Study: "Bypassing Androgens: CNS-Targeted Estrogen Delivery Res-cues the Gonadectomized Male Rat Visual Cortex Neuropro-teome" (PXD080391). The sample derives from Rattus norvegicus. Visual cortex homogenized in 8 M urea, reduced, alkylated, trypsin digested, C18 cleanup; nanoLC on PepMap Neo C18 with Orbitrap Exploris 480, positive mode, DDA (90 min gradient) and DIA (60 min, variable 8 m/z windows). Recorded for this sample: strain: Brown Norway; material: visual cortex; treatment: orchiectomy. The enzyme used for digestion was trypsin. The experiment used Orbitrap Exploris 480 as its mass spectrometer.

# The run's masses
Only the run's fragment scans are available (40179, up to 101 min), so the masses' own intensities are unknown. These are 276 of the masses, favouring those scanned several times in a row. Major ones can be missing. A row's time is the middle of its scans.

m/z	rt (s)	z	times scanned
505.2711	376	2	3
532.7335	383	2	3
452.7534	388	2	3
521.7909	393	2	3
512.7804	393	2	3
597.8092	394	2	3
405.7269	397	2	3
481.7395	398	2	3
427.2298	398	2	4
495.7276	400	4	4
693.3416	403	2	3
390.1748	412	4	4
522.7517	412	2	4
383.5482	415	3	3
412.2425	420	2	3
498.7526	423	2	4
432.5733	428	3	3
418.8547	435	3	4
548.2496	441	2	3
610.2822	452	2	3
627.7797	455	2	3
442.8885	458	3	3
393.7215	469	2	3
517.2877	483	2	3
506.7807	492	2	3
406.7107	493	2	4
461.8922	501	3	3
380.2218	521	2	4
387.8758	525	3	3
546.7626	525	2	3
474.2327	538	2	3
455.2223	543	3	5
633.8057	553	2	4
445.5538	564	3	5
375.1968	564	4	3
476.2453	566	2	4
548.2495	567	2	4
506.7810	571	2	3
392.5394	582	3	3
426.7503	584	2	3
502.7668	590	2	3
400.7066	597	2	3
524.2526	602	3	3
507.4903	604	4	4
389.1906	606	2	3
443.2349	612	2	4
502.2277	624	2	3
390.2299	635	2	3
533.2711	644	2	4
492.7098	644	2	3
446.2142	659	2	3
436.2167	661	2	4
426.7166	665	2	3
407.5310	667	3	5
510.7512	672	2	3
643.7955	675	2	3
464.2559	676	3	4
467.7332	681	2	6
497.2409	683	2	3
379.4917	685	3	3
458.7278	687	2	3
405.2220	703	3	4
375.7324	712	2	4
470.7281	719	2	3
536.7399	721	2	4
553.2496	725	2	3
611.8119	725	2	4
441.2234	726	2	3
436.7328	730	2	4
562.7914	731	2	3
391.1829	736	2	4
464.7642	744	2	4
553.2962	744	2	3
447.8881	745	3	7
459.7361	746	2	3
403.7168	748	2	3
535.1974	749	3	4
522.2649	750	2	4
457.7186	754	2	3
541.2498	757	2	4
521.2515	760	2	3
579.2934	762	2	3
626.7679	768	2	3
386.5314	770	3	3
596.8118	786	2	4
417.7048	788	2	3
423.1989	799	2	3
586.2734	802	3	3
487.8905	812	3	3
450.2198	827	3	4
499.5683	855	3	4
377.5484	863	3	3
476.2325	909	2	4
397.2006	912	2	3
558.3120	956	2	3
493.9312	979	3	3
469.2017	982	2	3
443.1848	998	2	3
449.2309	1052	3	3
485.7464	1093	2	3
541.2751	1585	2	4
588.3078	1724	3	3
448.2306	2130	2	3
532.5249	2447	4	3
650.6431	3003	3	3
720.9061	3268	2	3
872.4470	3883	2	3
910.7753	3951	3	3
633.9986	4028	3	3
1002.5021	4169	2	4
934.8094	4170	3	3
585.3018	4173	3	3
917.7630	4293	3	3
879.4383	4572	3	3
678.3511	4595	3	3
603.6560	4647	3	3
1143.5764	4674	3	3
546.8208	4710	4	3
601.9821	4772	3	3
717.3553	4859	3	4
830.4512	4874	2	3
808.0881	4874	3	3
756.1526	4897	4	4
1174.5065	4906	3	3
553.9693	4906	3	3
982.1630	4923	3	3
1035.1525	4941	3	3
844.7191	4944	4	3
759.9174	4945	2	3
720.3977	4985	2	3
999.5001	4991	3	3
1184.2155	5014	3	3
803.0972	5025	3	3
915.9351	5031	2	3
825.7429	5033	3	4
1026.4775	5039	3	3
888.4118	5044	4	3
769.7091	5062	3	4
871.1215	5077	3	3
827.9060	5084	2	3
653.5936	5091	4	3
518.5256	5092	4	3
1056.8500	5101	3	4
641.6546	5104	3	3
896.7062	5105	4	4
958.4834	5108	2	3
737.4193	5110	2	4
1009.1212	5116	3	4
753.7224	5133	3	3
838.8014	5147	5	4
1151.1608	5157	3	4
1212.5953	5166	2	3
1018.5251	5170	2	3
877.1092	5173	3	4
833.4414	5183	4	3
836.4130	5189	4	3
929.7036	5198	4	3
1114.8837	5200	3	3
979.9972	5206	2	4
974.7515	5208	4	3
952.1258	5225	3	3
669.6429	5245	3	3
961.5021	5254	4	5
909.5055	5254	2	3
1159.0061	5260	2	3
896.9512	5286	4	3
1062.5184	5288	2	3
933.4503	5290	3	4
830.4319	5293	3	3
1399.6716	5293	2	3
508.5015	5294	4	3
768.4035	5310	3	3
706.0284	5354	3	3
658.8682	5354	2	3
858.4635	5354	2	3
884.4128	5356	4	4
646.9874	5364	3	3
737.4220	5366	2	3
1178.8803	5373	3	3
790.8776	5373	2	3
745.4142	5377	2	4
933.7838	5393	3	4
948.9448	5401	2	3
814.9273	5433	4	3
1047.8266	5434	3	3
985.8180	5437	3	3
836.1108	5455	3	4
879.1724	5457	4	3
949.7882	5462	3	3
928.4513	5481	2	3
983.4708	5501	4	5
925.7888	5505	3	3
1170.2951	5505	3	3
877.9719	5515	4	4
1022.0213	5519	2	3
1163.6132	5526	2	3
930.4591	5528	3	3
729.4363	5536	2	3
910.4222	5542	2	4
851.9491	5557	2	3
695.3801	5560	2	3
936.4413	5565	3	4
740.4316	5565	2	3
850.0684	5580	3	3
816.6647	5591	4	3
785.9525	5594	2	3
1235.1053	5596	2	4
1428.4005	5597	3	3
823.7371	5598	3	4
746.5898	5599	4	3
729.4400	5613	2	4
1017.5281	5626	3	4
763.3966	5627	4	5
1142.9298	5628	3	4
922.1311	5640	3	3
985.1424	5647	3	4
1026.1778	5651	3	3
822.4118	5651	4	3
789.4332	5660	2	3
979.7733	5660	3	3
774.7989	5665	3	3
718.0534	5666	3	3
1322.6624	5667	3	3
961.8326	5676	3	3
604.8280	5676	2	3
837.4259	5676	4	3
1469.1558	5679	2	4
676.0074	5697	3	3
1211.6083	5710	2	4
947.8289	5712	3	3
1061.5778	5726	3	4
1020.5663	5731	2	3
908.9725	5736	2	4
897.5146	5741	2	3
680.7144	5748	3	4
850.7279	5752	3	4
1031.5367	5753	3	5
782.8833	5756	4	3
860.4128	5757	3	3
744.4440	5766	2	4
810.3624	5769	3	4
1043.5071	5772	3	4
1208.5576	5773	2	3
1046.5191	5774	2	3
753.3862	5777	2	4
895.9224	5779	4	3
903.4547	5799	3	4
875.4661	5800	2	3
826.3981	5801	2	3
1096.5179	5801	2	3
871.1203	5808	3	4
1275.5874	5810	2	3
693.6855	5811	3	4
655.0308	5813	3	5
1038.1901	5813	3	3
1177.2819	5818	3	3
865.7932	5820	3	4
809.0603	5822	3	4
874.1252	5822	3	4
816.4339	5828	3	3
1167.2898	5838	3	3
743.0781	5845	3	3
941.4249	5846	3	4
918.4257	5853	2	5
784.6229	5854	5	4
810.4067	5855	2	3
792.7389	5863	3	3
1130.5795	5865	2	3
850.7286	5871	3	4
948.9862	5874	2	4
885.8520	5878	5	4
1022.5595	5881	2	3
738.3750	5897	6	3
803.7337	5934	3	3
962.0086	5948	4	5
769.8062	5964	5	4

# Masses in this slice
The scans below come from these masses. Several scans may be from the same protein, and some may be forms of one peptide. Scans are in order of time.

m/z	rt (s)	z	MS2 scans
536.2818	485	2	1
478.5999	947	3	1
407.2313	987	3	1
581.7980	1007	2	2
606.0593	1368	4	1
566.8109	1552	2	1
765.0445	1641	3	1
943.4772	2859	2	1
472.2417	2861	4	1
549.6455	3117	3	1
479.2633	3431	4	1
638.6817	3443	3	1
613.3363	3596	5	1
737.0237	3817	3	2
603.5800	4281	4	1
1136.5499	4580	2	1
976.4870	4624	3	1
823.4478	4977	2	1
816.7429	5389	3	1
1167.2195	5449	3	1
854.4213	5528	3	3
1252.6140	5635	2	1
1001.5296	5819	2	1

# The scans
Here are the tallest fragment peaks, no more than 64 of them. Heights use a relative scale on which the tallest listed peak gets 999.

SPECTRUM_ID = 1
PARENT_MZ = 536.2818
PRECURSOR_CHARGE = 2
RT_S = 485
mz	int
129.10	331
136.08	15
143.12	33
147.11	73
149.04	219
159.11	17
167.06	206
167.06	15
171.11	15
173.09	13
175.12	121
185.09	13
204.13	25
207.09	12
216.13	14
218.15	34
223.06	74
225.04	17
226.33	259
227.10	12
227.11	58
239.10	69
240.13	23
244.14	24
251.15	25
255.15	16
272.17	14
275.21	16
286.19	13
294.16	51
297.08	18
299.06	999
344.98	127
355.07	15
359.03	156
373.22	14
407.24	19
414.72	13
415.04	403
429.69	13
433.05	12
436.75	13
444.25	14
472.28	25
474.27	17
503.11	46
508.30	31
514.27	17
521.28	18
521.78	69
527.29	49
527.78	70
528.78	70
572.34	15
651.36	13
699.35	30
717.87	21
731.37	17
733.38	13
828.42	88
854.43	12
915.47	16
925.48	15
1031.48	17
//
Leading candidate: SRPTQEPTR
P(correct): 0.85
Could also be: another sequence or form (0.15)
Protein: DnaJ heat shock protein family (Hsp40) member B1 (Dnajb1, D3ZUU5)
Peak labels: 175.12 [y(1) +R], 373.22 [y(3) +PT], 731.37 [y(6) +TQE], 828.42 [y(7) +P], 414.72 [y(7)^2], 244.14 [b(2) +SR], 699.35 [b(6)], 227.11 [b(2)-NH3]

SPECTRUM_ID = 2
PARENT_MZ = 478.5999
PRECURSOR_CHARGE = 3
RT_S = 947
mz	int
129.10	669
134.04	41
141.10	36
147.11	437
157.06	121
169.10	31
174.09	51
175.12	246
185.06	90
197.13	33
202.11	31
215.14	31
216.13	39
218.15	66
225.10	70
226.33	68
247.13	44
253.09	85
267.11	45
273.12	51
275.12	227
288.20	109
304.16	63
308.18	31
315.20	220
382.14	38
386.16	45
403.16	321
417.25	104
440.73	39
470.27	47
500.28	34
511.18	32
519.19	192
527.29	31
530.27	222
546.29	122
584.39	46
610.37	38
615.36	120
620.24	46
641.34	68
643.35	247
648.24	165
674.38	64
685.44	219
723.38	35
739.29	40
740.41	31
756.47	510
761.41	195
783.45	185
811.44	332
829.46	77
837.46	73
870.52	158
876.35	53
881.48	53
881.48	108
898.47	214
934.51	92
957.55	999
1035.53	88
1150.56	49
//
Leading candidate: KKQDPPVTHDLR
P(correct): 0.99
Could also be: none
Protein: DnaJ heat shock protein family (Hsp40) member B1 (Dnajb1, D3ZUU5)
Peak labels: 175.12 [y(1) +R], 288.20 [y(2) +L], 641.34 [y(5) +THD], 740.41 [y(6) +V], 837.46 [y(7) +P], 934.51 [y(8) +P], 129.10 [b(2)^2 +KK], 500.28 [b(4) +QD], 723.38 [y(6)-NH3]
Looks chimeric with: HHEDEIDHHSKEIER (4+), giving 275.12 [b(2)], 304.16 [y(2)], 417.25 [y(3)], 519.19 [b(4)], 546.29 [y(4)], 648.24 [b(5)], 674.38 [y(5)], 761.41 [y(6)], 876.35 [b(7)], 898.47 [y(7)], 1035.53 [y(8)], 1150.56 [y(9)]

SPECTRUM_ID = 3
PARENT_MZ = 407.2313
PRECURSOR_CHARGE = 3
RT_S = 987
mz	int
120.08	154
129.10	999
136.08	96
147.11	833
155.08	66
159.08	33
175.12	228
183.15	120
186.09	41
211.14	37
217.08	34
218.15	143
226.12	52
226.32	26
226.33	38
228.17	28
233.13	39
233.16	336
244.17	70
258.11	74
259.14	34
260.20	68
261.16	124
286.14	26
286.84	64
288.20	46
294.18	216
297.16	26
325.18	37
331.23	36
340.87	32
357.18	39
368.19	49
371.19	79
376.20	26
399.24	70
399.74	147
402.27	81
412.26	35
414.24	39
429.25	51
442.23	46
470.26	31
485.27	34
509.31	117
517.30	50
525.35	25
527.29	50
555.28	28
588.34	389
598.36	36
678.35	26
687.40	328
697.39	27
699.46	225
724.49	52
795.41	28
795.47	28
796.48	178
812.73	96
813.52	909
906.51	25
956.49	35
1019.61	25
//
Leading candidate: QAPQASKPPAPK
P(correct): 0.90
Could also be: none
Protein: Oxidation resistance protein 1 (Oxr1, A0A0G2K7Y2)
Peak labels: 147.11 [y(1) +K], 244.17 [y(2) +P], 412.26 [y(4) +PA], 509.31 [y(5) +P], 795.47 [y(8) +ASK], 340.87 [y(10)^3 +PQ], 297.16 [b(3) +QAP], 129.10 [y(1)-H2O], 906.51 [y(9)-NH3]

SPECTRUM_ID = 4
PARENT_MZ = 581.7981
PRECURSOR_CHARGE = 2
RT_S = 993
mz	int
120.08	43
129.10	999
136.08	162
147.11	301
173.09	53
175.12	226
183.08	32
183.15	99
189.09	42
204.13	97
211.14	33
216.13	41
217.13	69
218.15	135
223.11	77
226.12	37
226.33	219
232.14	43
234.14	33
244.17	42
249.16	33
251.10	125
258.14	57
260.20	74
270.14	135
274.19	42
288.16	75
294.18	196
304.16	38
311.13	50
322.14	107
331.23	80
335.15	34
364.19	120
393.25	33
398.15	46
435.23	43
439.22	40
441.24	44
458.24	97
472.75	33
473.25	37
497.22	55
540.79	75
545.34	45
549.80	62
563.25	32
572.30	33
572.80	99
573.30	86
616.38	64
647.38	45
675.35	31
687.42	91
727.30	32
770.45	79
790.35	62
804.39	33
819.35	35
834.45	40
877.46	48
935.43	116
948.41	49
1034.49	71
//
Leading candidate: KVMEHVYEK
P(correct): 0.95
Could also be: none
Protein: WD repeat-containing protein 48 (Wdr48, A6I3Y0)
Peak labels: 147.11 [y(1) +K], 439.22 [y(3) +YE], 675.35 [y(5) +HV], 804.39 [y(6) +E], 935.43 [y(7) +M], 1034.49 [y(8) +V], 129.10 [y(1)-H2O], 258.14 [y(2)-H2O], 211.14 [b(2)-NH3], 435.23 [b(7)-H2O^2], 572.80 [precursor-H2O^2], 136.08 [Imm-Y]
Looks chimeric with: EAQM[Oxidation]AAKLER (2+), giving 175.12 [y(1)], 304.16 [y(2)], 545.34 [y(4)], 616.38 [y(5)], 687.42 [y(6)], 834.45 [y(7)]

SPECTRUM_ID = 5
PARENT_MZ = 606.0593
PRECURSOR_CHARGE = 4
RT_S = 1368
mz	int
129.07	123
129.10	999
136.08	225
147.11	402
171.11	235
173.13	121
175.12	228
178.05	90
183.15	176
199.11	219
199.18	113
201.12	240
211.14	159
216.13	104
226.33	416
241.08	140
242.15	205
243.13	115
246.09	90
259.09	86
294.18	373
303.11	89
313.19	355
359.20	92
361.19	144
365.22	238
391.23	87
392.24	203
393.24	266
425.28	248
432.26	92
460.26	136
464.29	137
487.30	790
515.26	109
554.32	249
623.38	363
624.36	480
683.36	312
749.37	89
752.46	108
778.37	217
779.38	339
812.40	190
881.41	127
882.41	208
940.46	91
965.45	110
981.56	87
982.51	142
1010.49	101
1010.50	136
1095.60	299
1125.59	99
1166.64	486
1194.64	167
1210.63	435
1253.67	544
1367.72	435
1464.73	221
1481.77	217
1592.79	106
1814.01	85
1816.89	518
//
Leading candidate: TPIIEEEQNNSANTQKHPSRK
P(correct): 0.95
Could also be: none
Protein: Oxidation resistance protein 1 (Oxr1, A0A0G2K7Y2)
Peak labels: 147.11 [y(1) +K], 487.30 [y(4) +PSR], 624.36 [y(5) +H], 752.46 [y(6) +K], 981.56 [y(8) +TQ], 1095.60 [y(9) +N], 1166.64 [y(10) +A], 1253.67 [y(11) +S], 1367.72 [y(12) +N], 1481.77 [y(13) +N], 199.11 [b(2) +TP], 425.28 [b(4) +II], 554.32 [b(5) +E], 683.36 [b(6) +E], 812.40 [b(7) +E], 940.46 [b(8) +Q], 129.10 [y(1)-H2O], 1464.73 [y(13)-NH3], 1592.79 [y(14)-NH3], 294.18 [b(3)-H2O], 171.11 [a(2)], 183.15 [internal-PI-CO], 211.14 [internal-PI], 241.08 [internal-EE-H2O], 243.13 [internal-IE], 259.09 [internal-EE]

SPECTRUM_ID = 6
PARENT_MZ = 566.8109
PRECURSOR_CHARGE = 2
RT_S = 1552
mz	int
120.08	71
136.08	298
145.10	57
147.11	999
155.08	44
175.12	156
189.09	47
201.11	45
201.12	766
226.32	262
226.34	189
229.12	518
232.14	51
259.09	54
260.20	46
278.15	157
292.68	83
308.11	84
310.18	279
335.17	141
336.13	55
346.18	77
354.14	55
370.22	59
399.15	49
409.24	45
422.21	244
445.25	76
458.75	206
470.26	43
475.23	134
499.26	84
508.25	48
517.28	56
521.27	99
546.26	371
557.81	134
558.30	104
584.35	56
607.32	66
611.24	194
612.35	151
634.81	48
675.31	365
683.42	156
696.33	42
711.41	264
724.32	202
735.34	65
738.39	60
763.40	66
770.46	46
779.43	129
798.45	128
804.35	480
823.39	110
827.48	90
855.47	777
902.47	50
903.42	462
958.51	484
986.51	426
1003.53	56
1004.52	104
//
Leading candidate: VNREIVSGMK
P(correct): 0.99
Could also be: none
Protein: Rho GDP-dissociation inhibitor 1 (Arhgdia, Q5XI73)
Peak labels: 147.11 [y(1) +K], 278.15 [y(2) +M], 335.17 [y(3) +G], 422.21 [y(4) +S], 521.27 [y(5) +V], 763.40 [y(7) +EI], 517.28 [y(9)^2 +NR], 370.22 [b(3) +VNR], 499.26 [b(4) +E], 612.35 [b(5) +I], 711.41 [b(6) +V], 798.45 [b(7) +S], 855.47 [b(8) +G], 986.51 [b(9) +M], 902.47 [y(8)-NH3], 584.35 [a(5)], 683.42 [a(6)], 770.46 [a(7)], 827.48 [a(8)], 958.51 [a(9)], 557.81 [precursor-H2O^2], 558.30 [precursor-NH3^2]
Looks chimeric with: EVVEEAENGR (2+), giving 175.12 [y(1)], 229.12 [b(2)], 232.14 [y(2)], 346.18 [y(3)], 475.23 [y(4)], 546.26 [y(5)], 675.31 [y(6)], 804.35 [y(7)], 903.42 [y(8)]

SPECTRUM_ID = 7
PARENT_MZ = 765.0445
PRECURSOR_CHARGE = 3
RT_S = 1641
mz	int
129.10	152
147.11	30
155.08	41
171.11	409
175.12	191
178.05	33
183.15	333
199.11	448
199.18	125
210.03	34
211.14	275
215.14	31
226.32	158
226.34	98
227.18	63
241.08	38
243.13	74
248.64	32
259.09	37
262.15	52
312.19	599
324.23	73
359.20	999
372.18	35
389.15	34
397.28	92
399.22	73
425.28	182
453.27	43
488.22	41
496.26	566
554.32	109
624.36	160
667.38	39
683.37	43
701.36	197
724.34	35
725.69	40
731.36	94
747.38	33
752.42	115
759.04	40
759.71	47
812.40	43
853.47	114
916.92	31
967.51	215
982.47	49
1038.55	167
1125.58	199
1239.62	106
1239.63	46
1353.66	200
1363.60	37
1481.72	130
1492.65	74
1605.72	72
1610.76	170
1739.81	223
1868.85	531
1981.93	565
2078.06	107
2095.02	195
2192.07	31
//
Compared with scan 5, the neutral mass is about 128.10 Da lighter. The peaks in common include scan 5's b(2), b(4), b(5), b(6) and b(7). Shifted by that mass: scan 5's y(4) to 359.20 (y(3) here), y(5) to 496.26 (y(4) here), y(6) to 624.36 (y(5) here), y(8) to 853.47 (y(7) here), y(9) to 967.51 (y(8) here).
Leading candidate: TPIIEEEQNNSANTQKHPSR
P(correct): 0.99
Could also be: none
Protein: Oxidation resistance protein 1 (Oxr1, A0A0G2K7Y2)
Peak labels: 175.12 [y(1) +R], 262.15 [y(2) +S], 359.20 [y(3) +P], 496.26 [y(4) +H], 248.64 [y(4)^2], 624.36 [y(5) +K], 752.42 [y(6) +Q], 853.47 [y(7) +T], 967.51 [y(8) +N], 1038.55 [y(9) +A], 1125.58 [y(10) +S], 1239.62 [y(11) +N], 1353.66 [y(12) +N], 1481.72 [y(13) +Q], 1610.76 [y(14) +E], 1739.81 [y(15) +E], 1868.85 [y(16) +E], 1981.93 [y(17) +I], 2095.02 [y(18) +I], 2192.07 [y(19) +P], 731.36 [y(19)^3], 199.11 [b(2) +TP], 312.19 [b(3) +I], 425.28 [b(4) +I], 554.32 [b(5) +E], 683.37 [b(6) +E], 812.40 [b(7) +E], 982.47 [y(17)-H2O^2], 171.11 [a(2)], 397.28 [a(4)], 759.04 [precursor-H2O^3], 183.15 [internal-PI-CO], 199.18 [internal-II-CO], 211.14 [internal-PI], 215.14 [internal-IE-CO], 227.18 [internal-II], 241.08 [internal-EE-H2O], 243.13 [internal-IE], 259.09 [internal-EE], 324.23 [internal-PII], 372.18 [internal-IEE], 453.27 [internal-PIIE]

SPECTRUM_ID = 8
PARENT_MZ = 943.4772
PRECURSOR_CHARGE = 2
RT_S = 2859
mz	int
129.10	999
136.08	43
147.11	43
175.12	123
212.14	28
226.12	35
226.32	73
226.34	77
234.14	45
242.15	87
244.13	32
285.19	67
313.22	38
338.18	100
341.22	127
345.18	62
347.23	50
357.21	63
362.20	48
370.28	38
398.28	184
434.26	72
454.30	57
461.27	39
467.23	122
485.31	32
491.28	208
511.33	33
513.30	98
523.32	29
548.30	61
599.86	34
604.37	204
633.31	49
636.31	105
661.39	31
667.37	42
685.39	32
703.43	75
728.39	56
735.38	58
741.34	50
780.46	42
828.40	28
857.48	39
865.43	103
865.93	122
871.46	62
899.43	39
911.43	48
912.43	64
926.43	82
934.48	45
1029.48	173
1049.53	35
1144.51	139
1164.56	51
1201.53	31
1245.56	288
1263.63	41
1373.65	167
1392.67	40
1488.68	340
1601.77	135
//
Leading candidate: GVKIDKTDYMVGSYGPR
P(correct): 0.99
Could also be: none
Protein: Rho GDP-dissociation inhibitor 1 (Arhgdia, Q5XI73)
Peak labels: 175.12 [y(1) +R], 636.31 [y(6)], 735.38 [y(7) +V], 1029.48 [y(9) +YM], 1144.51 [y(10) +D], 1245.56 [y(11) +T], 1373.65 [y(12) +K], 1488.68 [y(13) +D], 1601.77 [y(14) +I], 865.43 [y(15)^2 +K], 285.19 [b(3) +GVK], 398.28 [b(4) +I], 513.30 [b(5) +D], 129.10 [a(2)], 370.28 [a(4)], 485.31 [a(5)], 934.48 [precursor-H2O^2], 244.13 [internal-DK], 345.18 [internal-DKT], 357.21 [internal-KID], 136.08 [Imm-Y], 865.93 [y(15)^2 iso1]

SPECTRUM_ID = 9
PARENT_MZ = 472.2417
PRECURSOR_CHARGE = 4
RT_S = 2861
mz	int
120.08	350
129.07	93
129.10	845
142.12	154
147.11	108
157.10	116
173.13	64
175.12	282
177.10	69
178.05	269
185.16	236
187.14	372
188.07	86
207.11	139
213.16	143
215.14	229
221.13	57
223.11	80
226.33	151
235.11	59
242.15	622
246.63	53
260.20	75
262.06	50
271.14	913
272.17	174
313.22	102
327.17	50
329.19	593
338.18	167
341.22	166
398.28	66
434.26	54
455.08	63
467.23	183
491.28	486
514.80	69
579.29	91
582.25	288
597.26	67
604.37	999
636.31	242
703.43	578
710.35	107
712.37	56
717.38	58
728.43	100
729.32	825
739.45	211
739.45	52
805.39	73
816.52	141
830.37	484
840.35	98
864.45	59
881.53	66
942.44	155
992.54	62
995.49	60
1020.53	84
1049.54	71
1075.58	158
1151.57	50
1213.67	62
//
Same neutral mass as scan 8, at another charge and at about the same time. Recurring here: scan 8's b(4), y(1) and y(6).
Leading candidate: GVKIDKTDYMVGSYGPR
P(correct): 0.99
Could also be: none
Protein: Rho GDP-dissociation inhibitor 1 (Arhgdia, Q5XI73)
Peak labels: 175.12 [y(1) +R], 272.17 [y(2) +P], 329.19 [y(3) +G], 246.63 [y(4)^2 +Y], 579.29 [y(5) +S], 636.31 [y(6) +G], 157.10 [b(2) +GV], 398.28 [b(4) +KI], 1020.53 [b(9)], 1151.57 [b(10) +M], 129.10 [a(2)], 992.54 [a(9)]
Looks chimeric with: GALVLGSSLK (2+), giving 129.07 [b(2)], 147.11 [y(1)], 242.15 [b(3)], 260.20 [y(2)], 341.22 [b(4)], 434.26 [y(4)], 491.28 [y(5)], 604.37 [y(6)], 703.43 [y(7)], 816.52 [y(8)]

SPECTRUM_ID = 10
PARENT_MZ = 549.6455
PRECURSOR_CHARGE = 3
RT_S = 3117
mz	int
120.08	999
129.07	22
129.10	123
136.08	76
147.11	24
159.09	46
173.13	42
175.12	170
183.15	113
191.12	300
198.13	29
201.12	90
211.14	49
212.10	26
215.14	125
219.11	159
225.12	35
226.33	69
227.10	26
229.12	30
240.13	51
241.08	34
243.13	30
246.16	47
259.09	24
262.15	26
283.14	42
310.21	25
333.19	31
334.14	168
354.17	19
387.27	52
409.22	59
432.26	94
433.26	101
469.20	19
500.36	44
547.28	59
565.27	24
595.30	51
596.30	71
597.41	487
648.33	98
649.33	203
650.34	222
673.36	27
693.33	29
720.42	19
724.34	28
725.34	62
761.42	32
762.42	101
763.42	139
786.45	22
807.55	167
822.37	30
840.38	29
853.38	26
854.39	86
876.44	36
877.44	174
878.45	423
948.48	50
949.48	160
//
Leading candidate: EKNPNQEPIPIVLR
P(correct): 0.90
Could also be: none
Protein: Rho GTPase activating protein 1 (Arhgap1, A0A0G2JYR5)
Peak labels: 175.12 [y(1) +R], 387.27 [y(3) +VL], 500.36 [y(4) +I], 597.41 [y(5) +P], 807.55 [y(7) +PI], 840.38 [b(7)], 240.13 [b(2)-H2O], 354.17 [b(3)-H2O], 565.27 [b(5)-H2O], 283.14 [b(5)-H2O^2], 693.33 [b(6)-H2O], 822.37 [b(7)-H2O]
Looks chimeric with: ELEEWYAR (2+), giving 243.13 [b(2)], 246.16 [y(2)], 409.22 [y(3)], 595.30 [y(4)], 724.34 [y(5)], 853.38 [y(6)]

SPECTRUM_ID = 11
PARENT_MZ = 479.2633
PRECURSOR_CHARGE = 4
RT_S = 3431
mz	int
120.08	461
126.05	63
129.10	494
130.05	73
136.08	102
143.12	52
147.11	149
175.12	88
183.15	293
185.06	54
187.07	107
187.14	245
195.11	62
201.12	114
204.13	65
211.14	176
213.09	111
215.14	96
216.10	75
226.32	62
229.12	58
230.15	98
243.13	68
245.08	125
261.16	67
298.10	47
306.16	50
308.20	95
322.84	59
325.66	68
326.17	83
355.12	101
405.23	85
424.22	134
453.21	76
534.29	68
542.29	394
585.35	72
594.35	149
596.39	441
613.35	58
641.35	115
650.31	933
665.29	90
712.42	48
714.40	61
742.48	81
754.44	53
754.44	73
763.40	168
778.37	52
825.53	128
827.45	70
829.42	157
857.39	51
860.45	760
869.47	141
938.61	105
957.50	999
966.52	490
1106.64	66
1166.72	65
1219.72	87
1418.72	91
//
Leading candidate: IEDNFEDIITKPPVRK
P(correct): 0.90
Could also be: none
Protein: Cytoplasmic dynein 1 light intermediate chain 1 (Dync1li1, Q9QXU8)
Peak labels: 147.11 [y(1) +K], 596.39 [y(5)], 825.53 [y(7) +TK], 938.61 [y(8) +I], 1166.72 [y(10) +DI], 243.13 [b(2) +IE], 129.10 [y(1)-H2O], 827.45 [y(14)-H2O^2], 215.14 [a(2)], 120.08 [Imm-F]
Looks chimeric with: QGEGVPDLVHVMR (3+), giving 175.12 [y(1)], 306.16 [y(2)], 405.23 [y(3)], 542.29 [y(4)], 641.35 [y(5)], 754.44 [y(6)], 869.47 [y(7)], 966.52 [y(8)]

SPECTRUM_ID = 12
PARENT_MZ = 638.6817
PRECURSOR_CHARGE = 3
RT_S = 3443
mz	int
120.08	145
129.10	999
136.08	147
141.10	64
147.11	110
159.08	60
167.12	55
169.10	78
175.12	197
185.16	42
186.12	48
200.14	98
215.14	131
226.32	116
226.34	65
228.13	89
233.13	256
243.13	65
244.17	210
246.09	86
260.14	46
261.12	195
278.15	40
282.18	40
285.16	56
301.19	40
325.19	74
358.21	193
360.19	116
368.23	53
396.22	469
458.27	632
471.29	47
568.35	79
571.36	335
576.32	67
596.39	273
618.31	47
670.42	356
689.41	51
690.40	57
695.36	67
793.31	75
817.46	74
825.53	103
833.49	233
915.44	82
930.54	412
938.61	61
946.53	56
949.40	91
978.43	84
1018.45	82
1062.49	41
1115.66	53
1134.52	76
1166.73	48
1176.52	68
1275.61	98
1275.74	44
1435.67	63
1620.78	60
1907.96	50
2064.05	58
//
Same neutral mass as scan 11, in a different charge state and at about the same time. Shared peaks include that scan's b(2), y(1), y(5), y(7), y(8) and y(10).
Leading candidate: IEDNFEDIITKPPVRK
P(correct): 0.90
Could also be: none
Protein: Cytoplasmic dynein 1 light intermediate chain 1 (Dync1li1, Q9QXU8)
Peak labels: 147.11 [y(1) +K], 596.39 [y(5)], 825.53 [y(7) +TK], 938.61 [y(8) +I], 1166.73 [y(10) +DI], 243.13 [b(2) +IE], 129.10 [y(1)-H2O], 215.14 [a(2)], 120.08 [Imm-F]

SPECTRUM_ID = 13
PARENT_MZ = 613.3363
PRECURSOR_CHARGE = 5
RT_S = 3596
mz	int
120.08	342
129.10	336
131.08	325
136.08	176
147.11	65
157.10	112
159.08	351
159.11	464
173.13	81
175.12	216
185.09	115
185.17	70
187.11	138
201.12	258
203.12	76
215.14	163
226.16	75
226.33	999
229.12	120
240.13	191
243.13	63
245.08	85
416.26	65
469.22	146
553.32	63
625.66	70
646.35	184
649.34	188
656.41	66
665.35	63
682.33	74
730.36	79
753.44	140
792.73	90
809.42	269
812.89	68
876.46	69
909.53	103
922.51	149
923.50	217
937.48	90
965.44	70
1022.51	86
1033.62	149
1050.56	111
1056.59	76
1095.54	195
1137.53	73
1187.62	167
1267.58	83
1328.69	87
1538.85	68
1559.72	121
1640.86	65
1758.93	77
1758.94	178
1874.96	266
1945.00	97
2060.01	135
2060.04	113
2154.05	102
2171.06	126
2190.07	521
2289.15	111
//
Leading candidate: SPATAPKPMPPRPPLPNQQFGVSLQHLR via the M+1 peak
P(correct): 0.85
Could also be: another sequence or form (0.15)
Protein: Rho GTPase activating protein 1 (Arhgap1, A0A0G2JYR5)
Peak labels: 175.12 [y(1) +R], 553.32 [y(4) +QHL], 753.44 [y(6) +SL], 909.53 [y(8) +GV], 1056.59 [y(9) +F], 185.09 [b(2) +SP], 1538.85 [b(15)], 157.10 [a(2)], 120.08 [Imm-F]

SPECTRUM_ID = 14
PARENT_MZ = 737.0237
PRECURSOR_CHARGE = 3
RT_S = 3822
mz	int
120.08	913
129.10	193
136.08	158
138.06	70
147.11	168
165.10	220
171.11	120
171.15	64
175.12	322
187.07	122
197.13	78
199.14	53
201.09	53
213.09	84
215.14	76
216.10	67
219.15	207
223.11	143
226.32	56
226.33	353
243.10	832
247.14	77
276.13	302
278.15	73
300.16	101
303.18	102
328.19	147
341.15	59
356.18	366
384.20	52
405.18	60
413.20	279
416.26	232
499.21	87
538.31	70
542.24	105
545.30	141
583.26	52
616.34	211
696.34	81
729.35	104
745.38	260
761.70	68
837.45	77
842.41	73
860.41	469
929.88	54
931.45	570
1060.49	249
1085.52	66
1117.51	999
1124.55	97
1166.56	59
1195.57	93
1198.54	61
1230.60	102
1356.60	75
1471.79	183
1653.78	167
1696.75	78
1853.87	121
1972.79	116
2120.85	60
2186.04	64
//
Leading candidate: FVHEKEIMAEDDQVFLMK
P(correct): 0.90
Could also be: none
Protein: Cytoplasmic dynein 1 light intermediate chain 1 (Dync1li1, Q9QXU8)
Peak labels: 147.11 [y(1) +K], 278.15 [y(2) +M], 538.31 [y(4) +FL], 1195.57 [y(10)], 247.14 [b(2) +FV], 384.20 [b(3) +H], 129.10 [y(1)-H2O], 219.15 [a(2)], 120.08 [Imm-F]

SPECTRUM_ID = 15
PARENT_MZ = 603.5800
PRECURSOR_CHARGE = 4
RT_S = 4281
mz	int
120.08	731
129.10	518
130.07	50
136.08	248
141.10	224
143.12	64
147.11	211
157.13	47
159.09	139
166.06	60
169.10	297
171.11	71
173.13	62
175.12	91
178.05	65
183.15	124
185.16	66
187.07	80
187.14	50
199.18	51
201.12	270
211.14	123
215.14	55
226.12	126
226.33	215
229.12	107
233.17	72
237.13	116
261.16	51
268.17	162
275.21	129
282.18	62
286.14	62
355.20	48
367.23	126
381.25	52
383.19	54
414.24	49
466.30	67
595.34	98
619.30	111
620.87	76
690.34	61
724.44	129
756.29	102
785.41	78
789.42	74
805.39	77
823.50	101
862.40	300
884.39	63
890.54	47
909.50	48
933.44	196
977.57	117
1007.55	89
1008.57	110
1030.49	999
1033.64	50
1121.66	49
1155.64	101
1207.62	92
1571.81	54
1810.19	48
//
Leading candidate: IPAVVVEKDAVFIPAGWDNDKK
P(correct): 0.99
Could also be: none
Protein: Cytoplasmic dynein 1 light intermediate chain 1 (Dync1li1, Q9QXU8)
Peak labels: 147.11 [y(1) +K], 275.21 [y(2) +K], 619.30 [y(5) +DND], 805.39 [y(6) +W], 862.40 [y(7) +G], 933.44 [y(8) +A], 1030.49 [y(9) +P], 211.14 [b(2) +IP], 282.18 [b(3) +A], 381.25 [b(4) +V], 1121.66 [b(11)], 129.10 [y(1)-H2O], 183.15 [a(2)], 226.12 [internal-PAG], 268.17 [internal-PAV], 286.14 [internal-DAV], 367.23 [internal-PAVV], 414.24 [internal-KDAV], 466.30 [internal-PAVVV], 595.34 [internal-PAVVVE], 120.08 [Imm-F], 159.09 [Imm-W]

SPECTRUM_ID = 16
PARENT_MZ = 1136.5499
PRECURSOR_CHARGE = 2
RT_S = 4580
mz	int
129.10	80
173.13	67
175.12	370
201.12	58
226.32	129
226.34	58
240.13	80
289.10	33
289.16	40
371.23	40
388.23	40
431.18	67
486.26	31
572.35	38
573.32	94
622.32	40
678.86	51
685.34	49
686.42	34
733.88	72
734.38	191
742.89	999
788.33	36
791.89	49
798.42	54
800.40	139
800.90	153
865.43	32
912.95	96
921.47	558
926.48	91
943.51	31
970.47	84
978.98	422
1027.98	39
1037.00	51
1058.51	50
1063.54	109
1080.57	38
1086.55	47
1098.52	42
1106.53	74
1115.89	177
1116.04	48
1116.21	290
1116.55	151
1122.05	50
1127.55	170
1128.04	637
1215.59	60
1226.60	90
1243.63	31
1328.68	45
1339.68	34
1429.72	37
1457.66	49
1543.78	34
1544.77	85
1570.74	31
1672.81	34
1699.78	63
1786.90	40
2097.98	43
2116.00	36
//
Leading candidate: SIDDLEDQLYHQLEQNRR
P(correct): 0.99
Could also be: none
Protein: Isoform 3 of Tropomyosin alpha-1 chain (Tpm1, P04692-3)
Peak labels: 175.12 [y(1) +R], 573.32 [y(4) +QNR], 943.51 [y(7) +QLE], 1080.57 [y(8) +H], 1243.63 [y(9) +Y], 622.32 [y(9)^2], 678.86 [y(10)^2 +L], 742.89 [y(11)^2 +Q], 800.40 [y(12)^2 +D], 921.47 [y(14)^2 +LE], 978.98 [y(15)^2 +D], 201.12 [b(2) +SI], 431.18 [b(4) +DD], 788.33 [b(7) +LED], 1457.66 [b(12)], 1570.74 [b(13) +L], 1699.78 [b(14) +E], 2097.98 [b(17) +QNR], 685.34 [y(5)-NH3], 798.42 [y(6)-NH3], 926.48 [y(7)-NH3], 1063.54 [y(8)-NH3], 1226.60 [y(9)-NH3], 1339.68 [y(10)-NH3], 733.88 [y(11)-H2O^2], 734.38 [y(11)-NH3^2], 791.89 [y(12)-NH3^2], 912.95 [y(14)-NH3^2], 970.47 [y(15)-NH3^2], 1027.98 [y(16)-NH3^2], 173.13 [a(2)], 1127.55 [precursor-H2O^2], 1128.04 [precursor-NH3^2], 800.90 [y(12)^2 iso1]
Looks chimeric with: EKIDLENTLEQEQEALVNR (2+), giving 289.16 [y(2)], 371.23 [b(3)], 388.23 [y(3)], 486.26 [b(4)], 572.35 [y(5)], 1086.55 [y(9)], 1215.59 [y(10)], 1328.68 [y(11)], 1429.72 [y(12)], 1543.78 [y(13)], 1672.81 [y(14)]

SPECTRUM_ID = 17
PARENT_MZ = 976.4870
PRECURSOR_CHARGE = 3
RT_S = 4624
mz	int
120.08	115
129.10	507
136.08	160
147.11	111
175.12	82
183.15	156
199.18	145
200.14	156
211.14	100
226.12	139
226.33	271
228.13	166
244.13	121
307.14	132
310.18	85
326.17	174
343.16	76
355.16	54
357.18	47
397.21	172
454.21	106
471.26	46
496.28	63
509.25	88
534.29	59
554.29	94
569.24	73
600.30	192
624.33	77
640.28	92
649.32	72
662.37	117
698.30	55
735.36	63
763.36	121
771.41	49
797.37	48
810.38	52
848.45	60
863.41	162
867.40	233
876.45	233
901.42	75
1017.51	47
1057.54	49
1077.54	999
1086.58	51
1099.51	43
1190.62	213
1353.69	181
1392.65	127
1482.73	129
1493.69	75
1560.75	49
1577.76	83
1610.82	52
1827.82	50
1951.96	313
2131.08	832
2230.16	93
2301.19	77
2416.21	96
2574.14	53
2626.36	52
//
Leading candidate: DGEPIDAVPLTELPASSSGSVQDSRPFR
P(correct): 0.90
Could also be: none
Protein: Immunoglobulin superfamily member 21 (Igsf21, M0RAS4)
Peak labels: 175.12 [y(1) +R], 662.37 [y(5)], 1577.76 [y(15)], 1017.51 [y(19)^2], 2131.08 [y(20) +P], 2230.16 [y(21) +V], 2301.19 [y(22) +A], 2416.21 [y(23) +D], 2626.36 [y(25) +PI], 698.30 [b(7)], 797.37 [b(8) +V], 1392.65 [y(13)-NH3], 1560.75 [y(15)-NH3], 1057.54 [y(20)-NH3^2], 226.12 [internal-GSV-H2O], 244.13 [internal-GSV], 326.17 [internal-PID], 397.21 [internal-GEPI], 496.28 [internal-PIDAV], 120.08 [Imm-F]
Looks chimeric with: NLDKEYLPIGGLADFC[Carbamidomethyl]K (2+), giving 147.11 [y(1)], 228.13 [b(2)], 307.14 [y(2)], 343.16 [b(3)], 454.21 [y(3)], 471.26 [b(4)], 569.24 [y(4)], 600.30 [b(5)], 640.28 [y(5)], 763.36 [b(6)], 810.38 [y(7)], 867.40 [y(8)], 876.45 [b(7)], 1077.54 [y(10)], 1086.58 [b(9)], 1190.62 [y(11)], 1353.69 [y(12)], 1482.73 [y(13)], 1610.82 [y(14)]

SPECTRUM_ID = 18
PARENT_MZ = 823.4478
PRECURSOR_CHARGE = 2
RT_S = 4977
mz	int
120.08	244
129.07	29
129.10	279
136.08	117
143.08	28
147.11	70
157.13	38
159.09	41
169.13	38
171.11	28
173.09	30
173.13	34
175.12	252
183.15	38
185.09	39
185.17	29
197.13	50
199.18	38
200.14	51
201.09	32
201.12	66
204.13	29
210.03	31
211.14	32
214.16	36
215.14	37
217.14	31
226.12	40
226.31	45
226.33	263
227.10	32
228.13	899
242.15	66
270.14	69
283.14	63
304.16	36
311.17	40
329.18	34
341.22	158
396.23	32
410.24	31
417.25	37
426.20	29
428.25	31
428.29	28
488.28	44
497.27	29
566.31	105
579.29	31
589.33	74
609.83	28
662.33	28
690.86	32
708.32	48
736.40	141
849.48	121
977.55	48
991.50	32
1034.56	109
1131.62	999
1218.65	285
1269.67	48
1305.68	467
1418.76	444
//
Leading candidate: VQLSSPGQLFTALER
P(correct): 0.99
Could also be: none
Protein: Alpha-mannosidase 2C1 (Man2c1, P21139)
Peak labels: 175.12 [y(1) +R], 304.16 [y(2) +E], 417.25 [y(3) +L], 488.28 [y(4) +A], 589.33 [y(5) +T], 736.40 [y(6) +F], 849.48 [y(7) +L], 977.55 [y(8) +Q], 1034.56 [y(9) +G], 1131.62 [y(10) +P], 566.31 [y(10)^2], 1218.65 [y(11) +S], 609.83 [y(11)^2], 1305.68 [y(12) +S], 1418.76 [y(13) +L], 228.13 [b(2) +VQ], 341.22 [b(3) +L], 428.25 [b(4) +S], 410.24 [b(4)-H2O], 497.27 [b(5)-H2O], 200.14 [a(2)], 173.09 [internal-TA], 173.13 [internal-LS-CO], 185.09 [internal-SP], 201.12 [internal-LS], 214.16 [internal-QL-CO], 242.15 [internal-QL], 283.14 [internal-PGQ], 311.17 [internal-QLS-H2O], 329.18 [internal-QLS], 396.23 [internal-PGQL], 120.08 [Imm-F]

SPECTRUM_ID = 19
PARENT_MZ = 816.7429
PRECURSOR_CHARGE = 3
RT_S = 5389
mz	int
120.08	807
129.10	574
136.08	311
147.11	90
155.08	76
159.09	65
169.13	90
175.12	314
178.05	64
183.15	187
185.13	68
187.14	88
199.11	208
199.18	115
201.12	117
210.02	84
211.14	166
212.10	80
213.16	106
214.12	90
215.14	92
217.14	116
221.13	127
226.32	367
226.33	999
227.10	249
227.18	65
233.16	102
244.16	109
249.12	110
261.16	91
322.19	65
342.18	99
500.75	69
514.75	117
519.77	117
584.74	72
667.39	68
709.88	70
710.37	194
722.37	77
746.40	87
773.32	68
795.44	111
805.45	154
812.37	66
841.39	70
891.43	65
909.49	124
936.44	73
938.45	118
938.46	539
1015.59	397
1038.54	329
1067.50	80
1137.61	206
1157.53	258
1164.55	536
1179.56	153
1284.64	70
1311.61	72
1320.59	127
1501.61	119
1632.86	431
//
Leading candidate: ILVHGFQNEVFPEPMFTWTR
P(correct): 0.99
Could also be: none
Protein: Immunoglobulin superfamily member 21 (Igsf21, M0RAS4)
Peak labels: 175.12 [y(1) +R], 710.37 [y(5)], 841.39 [y(6) +M], 938.46 [y(7) +P], 1067.50 [y(8) +E], 1164.55 [y(9) +P], 1311.61 [y(10) +F], 891.43 [y(14)^2], 227.18 [b(2) +IL], 667.39 [b(6)], 795.44 [b(7) +Q], 909.49 [b(8) +N], 1038.54 [b(9) +E], 519.77 [b(9)^2], 1137.61 [b(10) +V], 199.18 [a(2)], 120.08 [Imm-F], 159.09 [Imm-W]

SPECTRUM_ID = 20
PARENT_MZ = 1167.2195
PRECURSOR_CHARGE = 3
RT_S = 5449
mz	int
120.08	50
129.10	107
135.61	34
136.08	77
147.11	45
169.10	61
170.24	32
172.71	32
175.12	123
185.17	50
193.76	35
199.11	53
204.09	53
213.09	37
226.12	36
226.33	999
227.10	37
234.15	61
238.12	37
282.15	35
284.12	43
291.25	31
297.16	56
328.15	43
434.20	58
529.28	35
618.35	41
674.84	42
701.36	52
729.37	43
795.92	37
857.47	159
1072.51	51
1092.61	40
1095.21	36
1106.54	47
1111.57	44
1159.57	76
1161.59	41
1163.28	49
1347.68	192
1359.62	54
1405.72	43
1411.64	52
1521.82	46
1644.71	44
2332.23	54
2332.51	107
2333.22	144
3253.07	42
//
Leading candidate: SFQALYTANQMVNIC[Carbamidomethyl]DPAQPETYPAAEALASK
P(correct): 0.60
Could also be: another sequence or form (0.40)
Protein: Alpha-mannosidase 2C1 (Man2c1, P21139), if the peptide is right
Peak labels: 147.11 [y(1) +K], 234.15 [y(2) +S], 618.35 [y(6)], 857.47 [y(9) +PAA], 1347.68 [y(13)], 434.20 [b(4)], 129.10 [y(1)-H2O], 729.37 [y(14)-H2O^2], 529.28 [b(5)-H2O], 1106.54 [b(10)-H2O], 284.12 [internal-DPA], 297.16 [internal-PAQ], 328.15 [internal-PET], 120.08 [Imm-F], 136.08 [Imm-Y]

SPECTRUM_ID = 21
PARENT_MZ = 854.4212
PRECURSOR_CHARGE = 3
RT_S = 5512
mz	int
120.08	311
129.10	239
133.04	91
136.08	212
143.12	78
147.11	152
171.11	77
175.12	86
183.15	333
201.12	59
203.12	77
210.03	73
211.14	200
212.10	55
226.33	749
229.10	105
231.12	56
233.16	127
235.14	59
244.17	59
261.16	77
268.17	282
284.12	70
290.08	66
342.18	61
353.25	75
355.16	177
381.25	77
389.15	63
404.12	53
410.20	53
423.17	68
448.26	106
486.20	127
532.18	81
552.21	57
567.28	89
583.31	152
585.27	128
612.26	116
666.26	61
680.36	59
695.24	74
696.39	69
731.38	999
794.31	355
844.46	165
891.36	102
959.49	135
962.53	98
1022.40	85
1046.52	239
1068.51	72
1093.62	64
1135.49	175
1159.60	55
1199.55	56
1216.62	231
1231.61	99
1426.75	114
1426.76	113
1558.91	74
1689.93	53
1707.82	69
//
Leading candidate: VYC[Carbamidomethyl]ENQPMLPIGLSDIPGEAMVK
P(correct): 0.99
Could also be: none
Protein: Casein kinase II subunit beta (Csnk2b, P67874)
Peak labels: 147.11 [y(1) +K], 448.26 [y(4) +AMV], 731.38 [y(7) +PGE], 844.46 [y(8) +I], 959.49 [y(9) +D], 1046.52 [y(10) +S], 1159.60 [y(11) +L], 1216.62 [y(12) +G], 1426.76 [y(14) +PI], 423.17 [b(3) +VYC[Carbamidomethyl]], 552.21 [b(4) +E], 666.26 [b(5) +N], 794.31 [b(6) +Q], 891.36 [b(7) +P], 1022.40 [b(8) +M], 1135.49 [b(9) +L], 129.10 [y(1)-H2O], 235.14 [a(2)], 268.17 [internal-PIG], 284.12 [internal-PGE], 342.18 [internal-PML], 355.16 [internal-PGEA], 381.25 [internal-LPIG], 389.15 [internal-GEAM], 404.12 [internal-C[Carbamidomethyl]EN], 486.20 [internal-PGEAM], 532.18 [internal-C[Carbamidomethyl]ENQ], 583.31 [internal-PIGLSD], 585.27 [internal-PGEAMV], 133.04 [Imm-C(cam)], 136.08 [Imm-Y]

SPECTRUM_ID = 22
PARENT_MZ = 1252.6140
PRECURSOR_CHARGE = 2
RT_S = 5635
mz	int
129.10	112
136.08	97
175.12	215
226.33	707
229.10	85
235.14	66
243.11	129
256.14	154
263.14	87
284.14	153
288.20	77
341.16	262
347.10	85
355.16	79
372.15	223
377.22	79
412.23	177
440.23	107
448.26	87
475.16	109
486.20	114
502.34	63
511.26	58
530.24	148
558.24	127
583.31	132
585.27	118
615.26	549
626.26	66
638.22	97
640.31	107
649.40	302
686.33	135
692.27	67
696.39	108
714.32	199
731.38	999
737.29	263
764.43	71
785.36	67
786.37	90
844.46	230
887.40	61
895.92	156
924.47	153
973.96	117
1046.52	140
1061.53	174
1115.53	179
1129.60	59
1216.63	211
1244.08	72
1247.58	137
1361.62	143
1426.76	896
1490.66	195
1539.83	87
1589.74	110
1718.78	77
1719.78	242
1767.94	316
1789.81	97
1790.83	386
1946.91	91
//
Against scan 21, this peptide measures about 57.03 Da lighter. Shared peaks include scan 21's y(4), y(7), y(8), y(10), y(12) and y(14). Shifted by that mass: that scan's b(6) to 737.29.
Leading candidate: VYCENQPMLPIGLSDIPGEAMVK
P(correct): 0.90
Could also be: none
Protein: Casein kinase II subunit beta (Csnk2b, P67874)
Peak labels: 377.22 [y(3) +MVK], 448.26 [y(4) +A], 731.38 [y(7) +PGE], 844.46 [y(8) +I], 1046.52 [y(10) +SD], 1216.63 [y(12) +GL], 1426.76 [y(14) +PI], 1539.83 [y(15) +L], 1767.94 [y(17) +PM], 263.14 [b(2) +VY], 737.29 [b(6)], 129.10 [y(1)-H2O], 1061.53 [y(20)-NH3^2], 235.14 [a(2)], 347.10 [internal-CEN], 355.16 [internal-PGEA], 372.15 [internal-ENQ], 475.16 [internal-CENQ], 486.20 [internal-PGEAM], 583.31 [internal-PIGLSD], 585.27 [internal-PGEAMV], 136.08 [Imm-Y]

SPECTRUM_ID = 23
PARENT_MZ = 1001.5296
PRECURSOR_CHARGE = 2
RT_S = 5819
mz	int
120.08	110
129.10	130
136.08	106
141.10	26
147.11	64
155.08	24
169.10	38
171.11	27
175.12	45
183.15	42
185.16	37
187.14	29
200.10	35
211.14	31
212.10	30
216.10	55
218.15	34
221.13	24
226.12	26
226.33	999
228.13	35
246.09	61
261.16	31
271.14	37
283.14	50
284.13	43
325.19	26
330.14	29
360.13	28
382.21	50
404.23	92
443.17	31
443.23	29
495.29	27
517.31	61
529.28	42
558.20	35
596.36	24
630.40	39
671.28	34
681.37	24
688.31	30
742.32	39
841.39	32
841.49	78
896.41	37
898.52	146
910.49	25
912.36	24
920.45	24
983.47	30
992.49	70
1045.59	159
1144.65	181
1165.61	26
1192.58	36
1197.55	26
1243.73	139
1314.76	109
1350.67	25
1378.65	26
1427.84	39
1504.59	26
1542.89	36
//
Leading candidate: MNNTNLAVVFGPNLLWAK
P(correct): 0.99
Could also be: none
Protein: Rho GTPase activating protein 1 (Arhgap1, A0A0G2JYR5)
Peak labels: 147.11 [y(1) +K], 218.15 [y(2) +A], 404.23 [y(3) +W], 517.31 [y(4) +L], 630.40 [y(5) +L], 841.49 [y(7) +PN], 898.52 [y(8) +G], 1045.59 [y(9) +F], 1144.65 [y(10) +V], 1243.73 [y(11) +V], 1314.76 [y(12) +A], 1427.84 [y(13) +L], 246.09 [b(2) +MN], 360.13 [b(3) +N], 688.31 [b(6) +TNL], 129.10 [y(1)-H2O], 443.17 [b(4)-H2O], 558.20 [b(5)-NH3], 671.28 [b(6)-NH3], 742.32 [b(7)-NH3], 841.39 [b(8)-NH3], 325.19 [internal-PNL], 330.14 [internal-NNT], 382.21 [internal-GPNL], 443.23 [internal-NTNL], 120.08 [Imm-F]

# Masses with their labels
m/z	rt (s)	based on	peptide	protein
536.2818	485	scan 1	SRPTQEPTR	Dnajb1
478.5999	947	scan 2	KKQDPPVTHDLR	Dnajb1
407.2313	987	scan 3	QAPQASKPPAPK	Oxr1
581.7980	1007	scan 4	KVMEHVYEK	Wdr48
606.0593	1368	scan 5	TPIIEEEQNNSANTQKHPSRK	Oxr1
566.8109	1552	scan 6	VNREIVSGMK	Arhgdia
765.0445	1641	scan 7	TPIIEEEQNNSANTQKHPSR	Oxr1
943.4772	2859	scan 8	GVKIDKTDYMVGSYGPR	Arhgdia
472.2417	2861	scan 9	GVKIDKTDYMVGSYGPR	Arhgdia
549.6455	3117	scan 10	EKNPNQEPIPIVLR	Arhgap1
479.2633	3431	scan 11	IEDNFEDIITKPPVRK	Dync1li1
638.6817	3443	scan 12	IEDNFEDIITKPPVRK	Dync1li1
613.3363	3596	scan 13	SPATAPKPMPPRPPLPNQQFGVSLQHLR via the M+1 peak	Arhgap1
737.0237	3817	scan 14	FVHEKEIMAEDDQVFLMK	Dync1li1
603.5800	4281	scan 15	IPAVVVEKDAVFIPAGWDNDKK	Dync1li1
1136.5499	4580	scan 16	SIDDLEDQLYHQLEQNRR	Tpm1
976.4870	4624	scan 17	DGEPIDAVPLTELPASSSGSVQDSRPFR	Igsf21
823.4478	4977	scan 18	VQLSSPGQLFTALER	Man2c1
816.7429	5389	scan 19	ILVHGFQNEVFPEPMFTWTR	Igsf21
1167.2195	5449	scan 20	SFQALYTANQMVNIC[Carbamidomethyl]DPAQPETYPAAEALASK (uncertain)	Man2c1, if the peptide is right
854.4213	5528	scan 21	VYC[Carbamidomethyl]ENQPMLPIGLSDIPGEAMVK	Csnk2b
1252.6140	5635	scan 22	VYCENQPMLPIGLSDIPGEAMVK	Csnk2b
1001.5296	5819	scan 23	MNNTNLAVVFGPNLLWAK	Arhgap1

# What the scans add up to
- Scans 1 and 2: 2 peptides of DnaJ heat shock protein family (Hsp40) member B1 (Dnajb1, D3ZUU5). These scans cover residues 265-285 of its 456 residues.
- Scans 3, 5 and 7: 3 peptides of Oxidation resistance protein 1 (Oxr1, A0A0G2K7Y2). These scans cover residues 32-64 of its 873 residues.
- Scans 6, 8 and 9: 2 peptides of Rho GDP-dissociation inhibitor 1 (Arhgdia, Q5XI73). These scans cover residues 118-127 and 136-152 of its 204 residues.
- Scans 10, 13 and 23: 3 peptides of Rho GTPase activating protein 1 (Arhgap1, A0A0G2JYR5). These scans cover residues 319-360 and 483-500 of its 535 residues.
- Scans 11, 12, 14 and 15: 3 peptides of Cytoplasmic dynein 1 light intermediate chain 1 (Dync1li1, Q9QXU8). These scans cover residues 311-332 and 345-378 of its 523 residues.
- Scans 17 and 19: 2 peptides of Immunoglobulin superfamily member 21 (Igsf21, M0RAS4). These scans cover residues 186-213 and 361-380 of its 468 residues.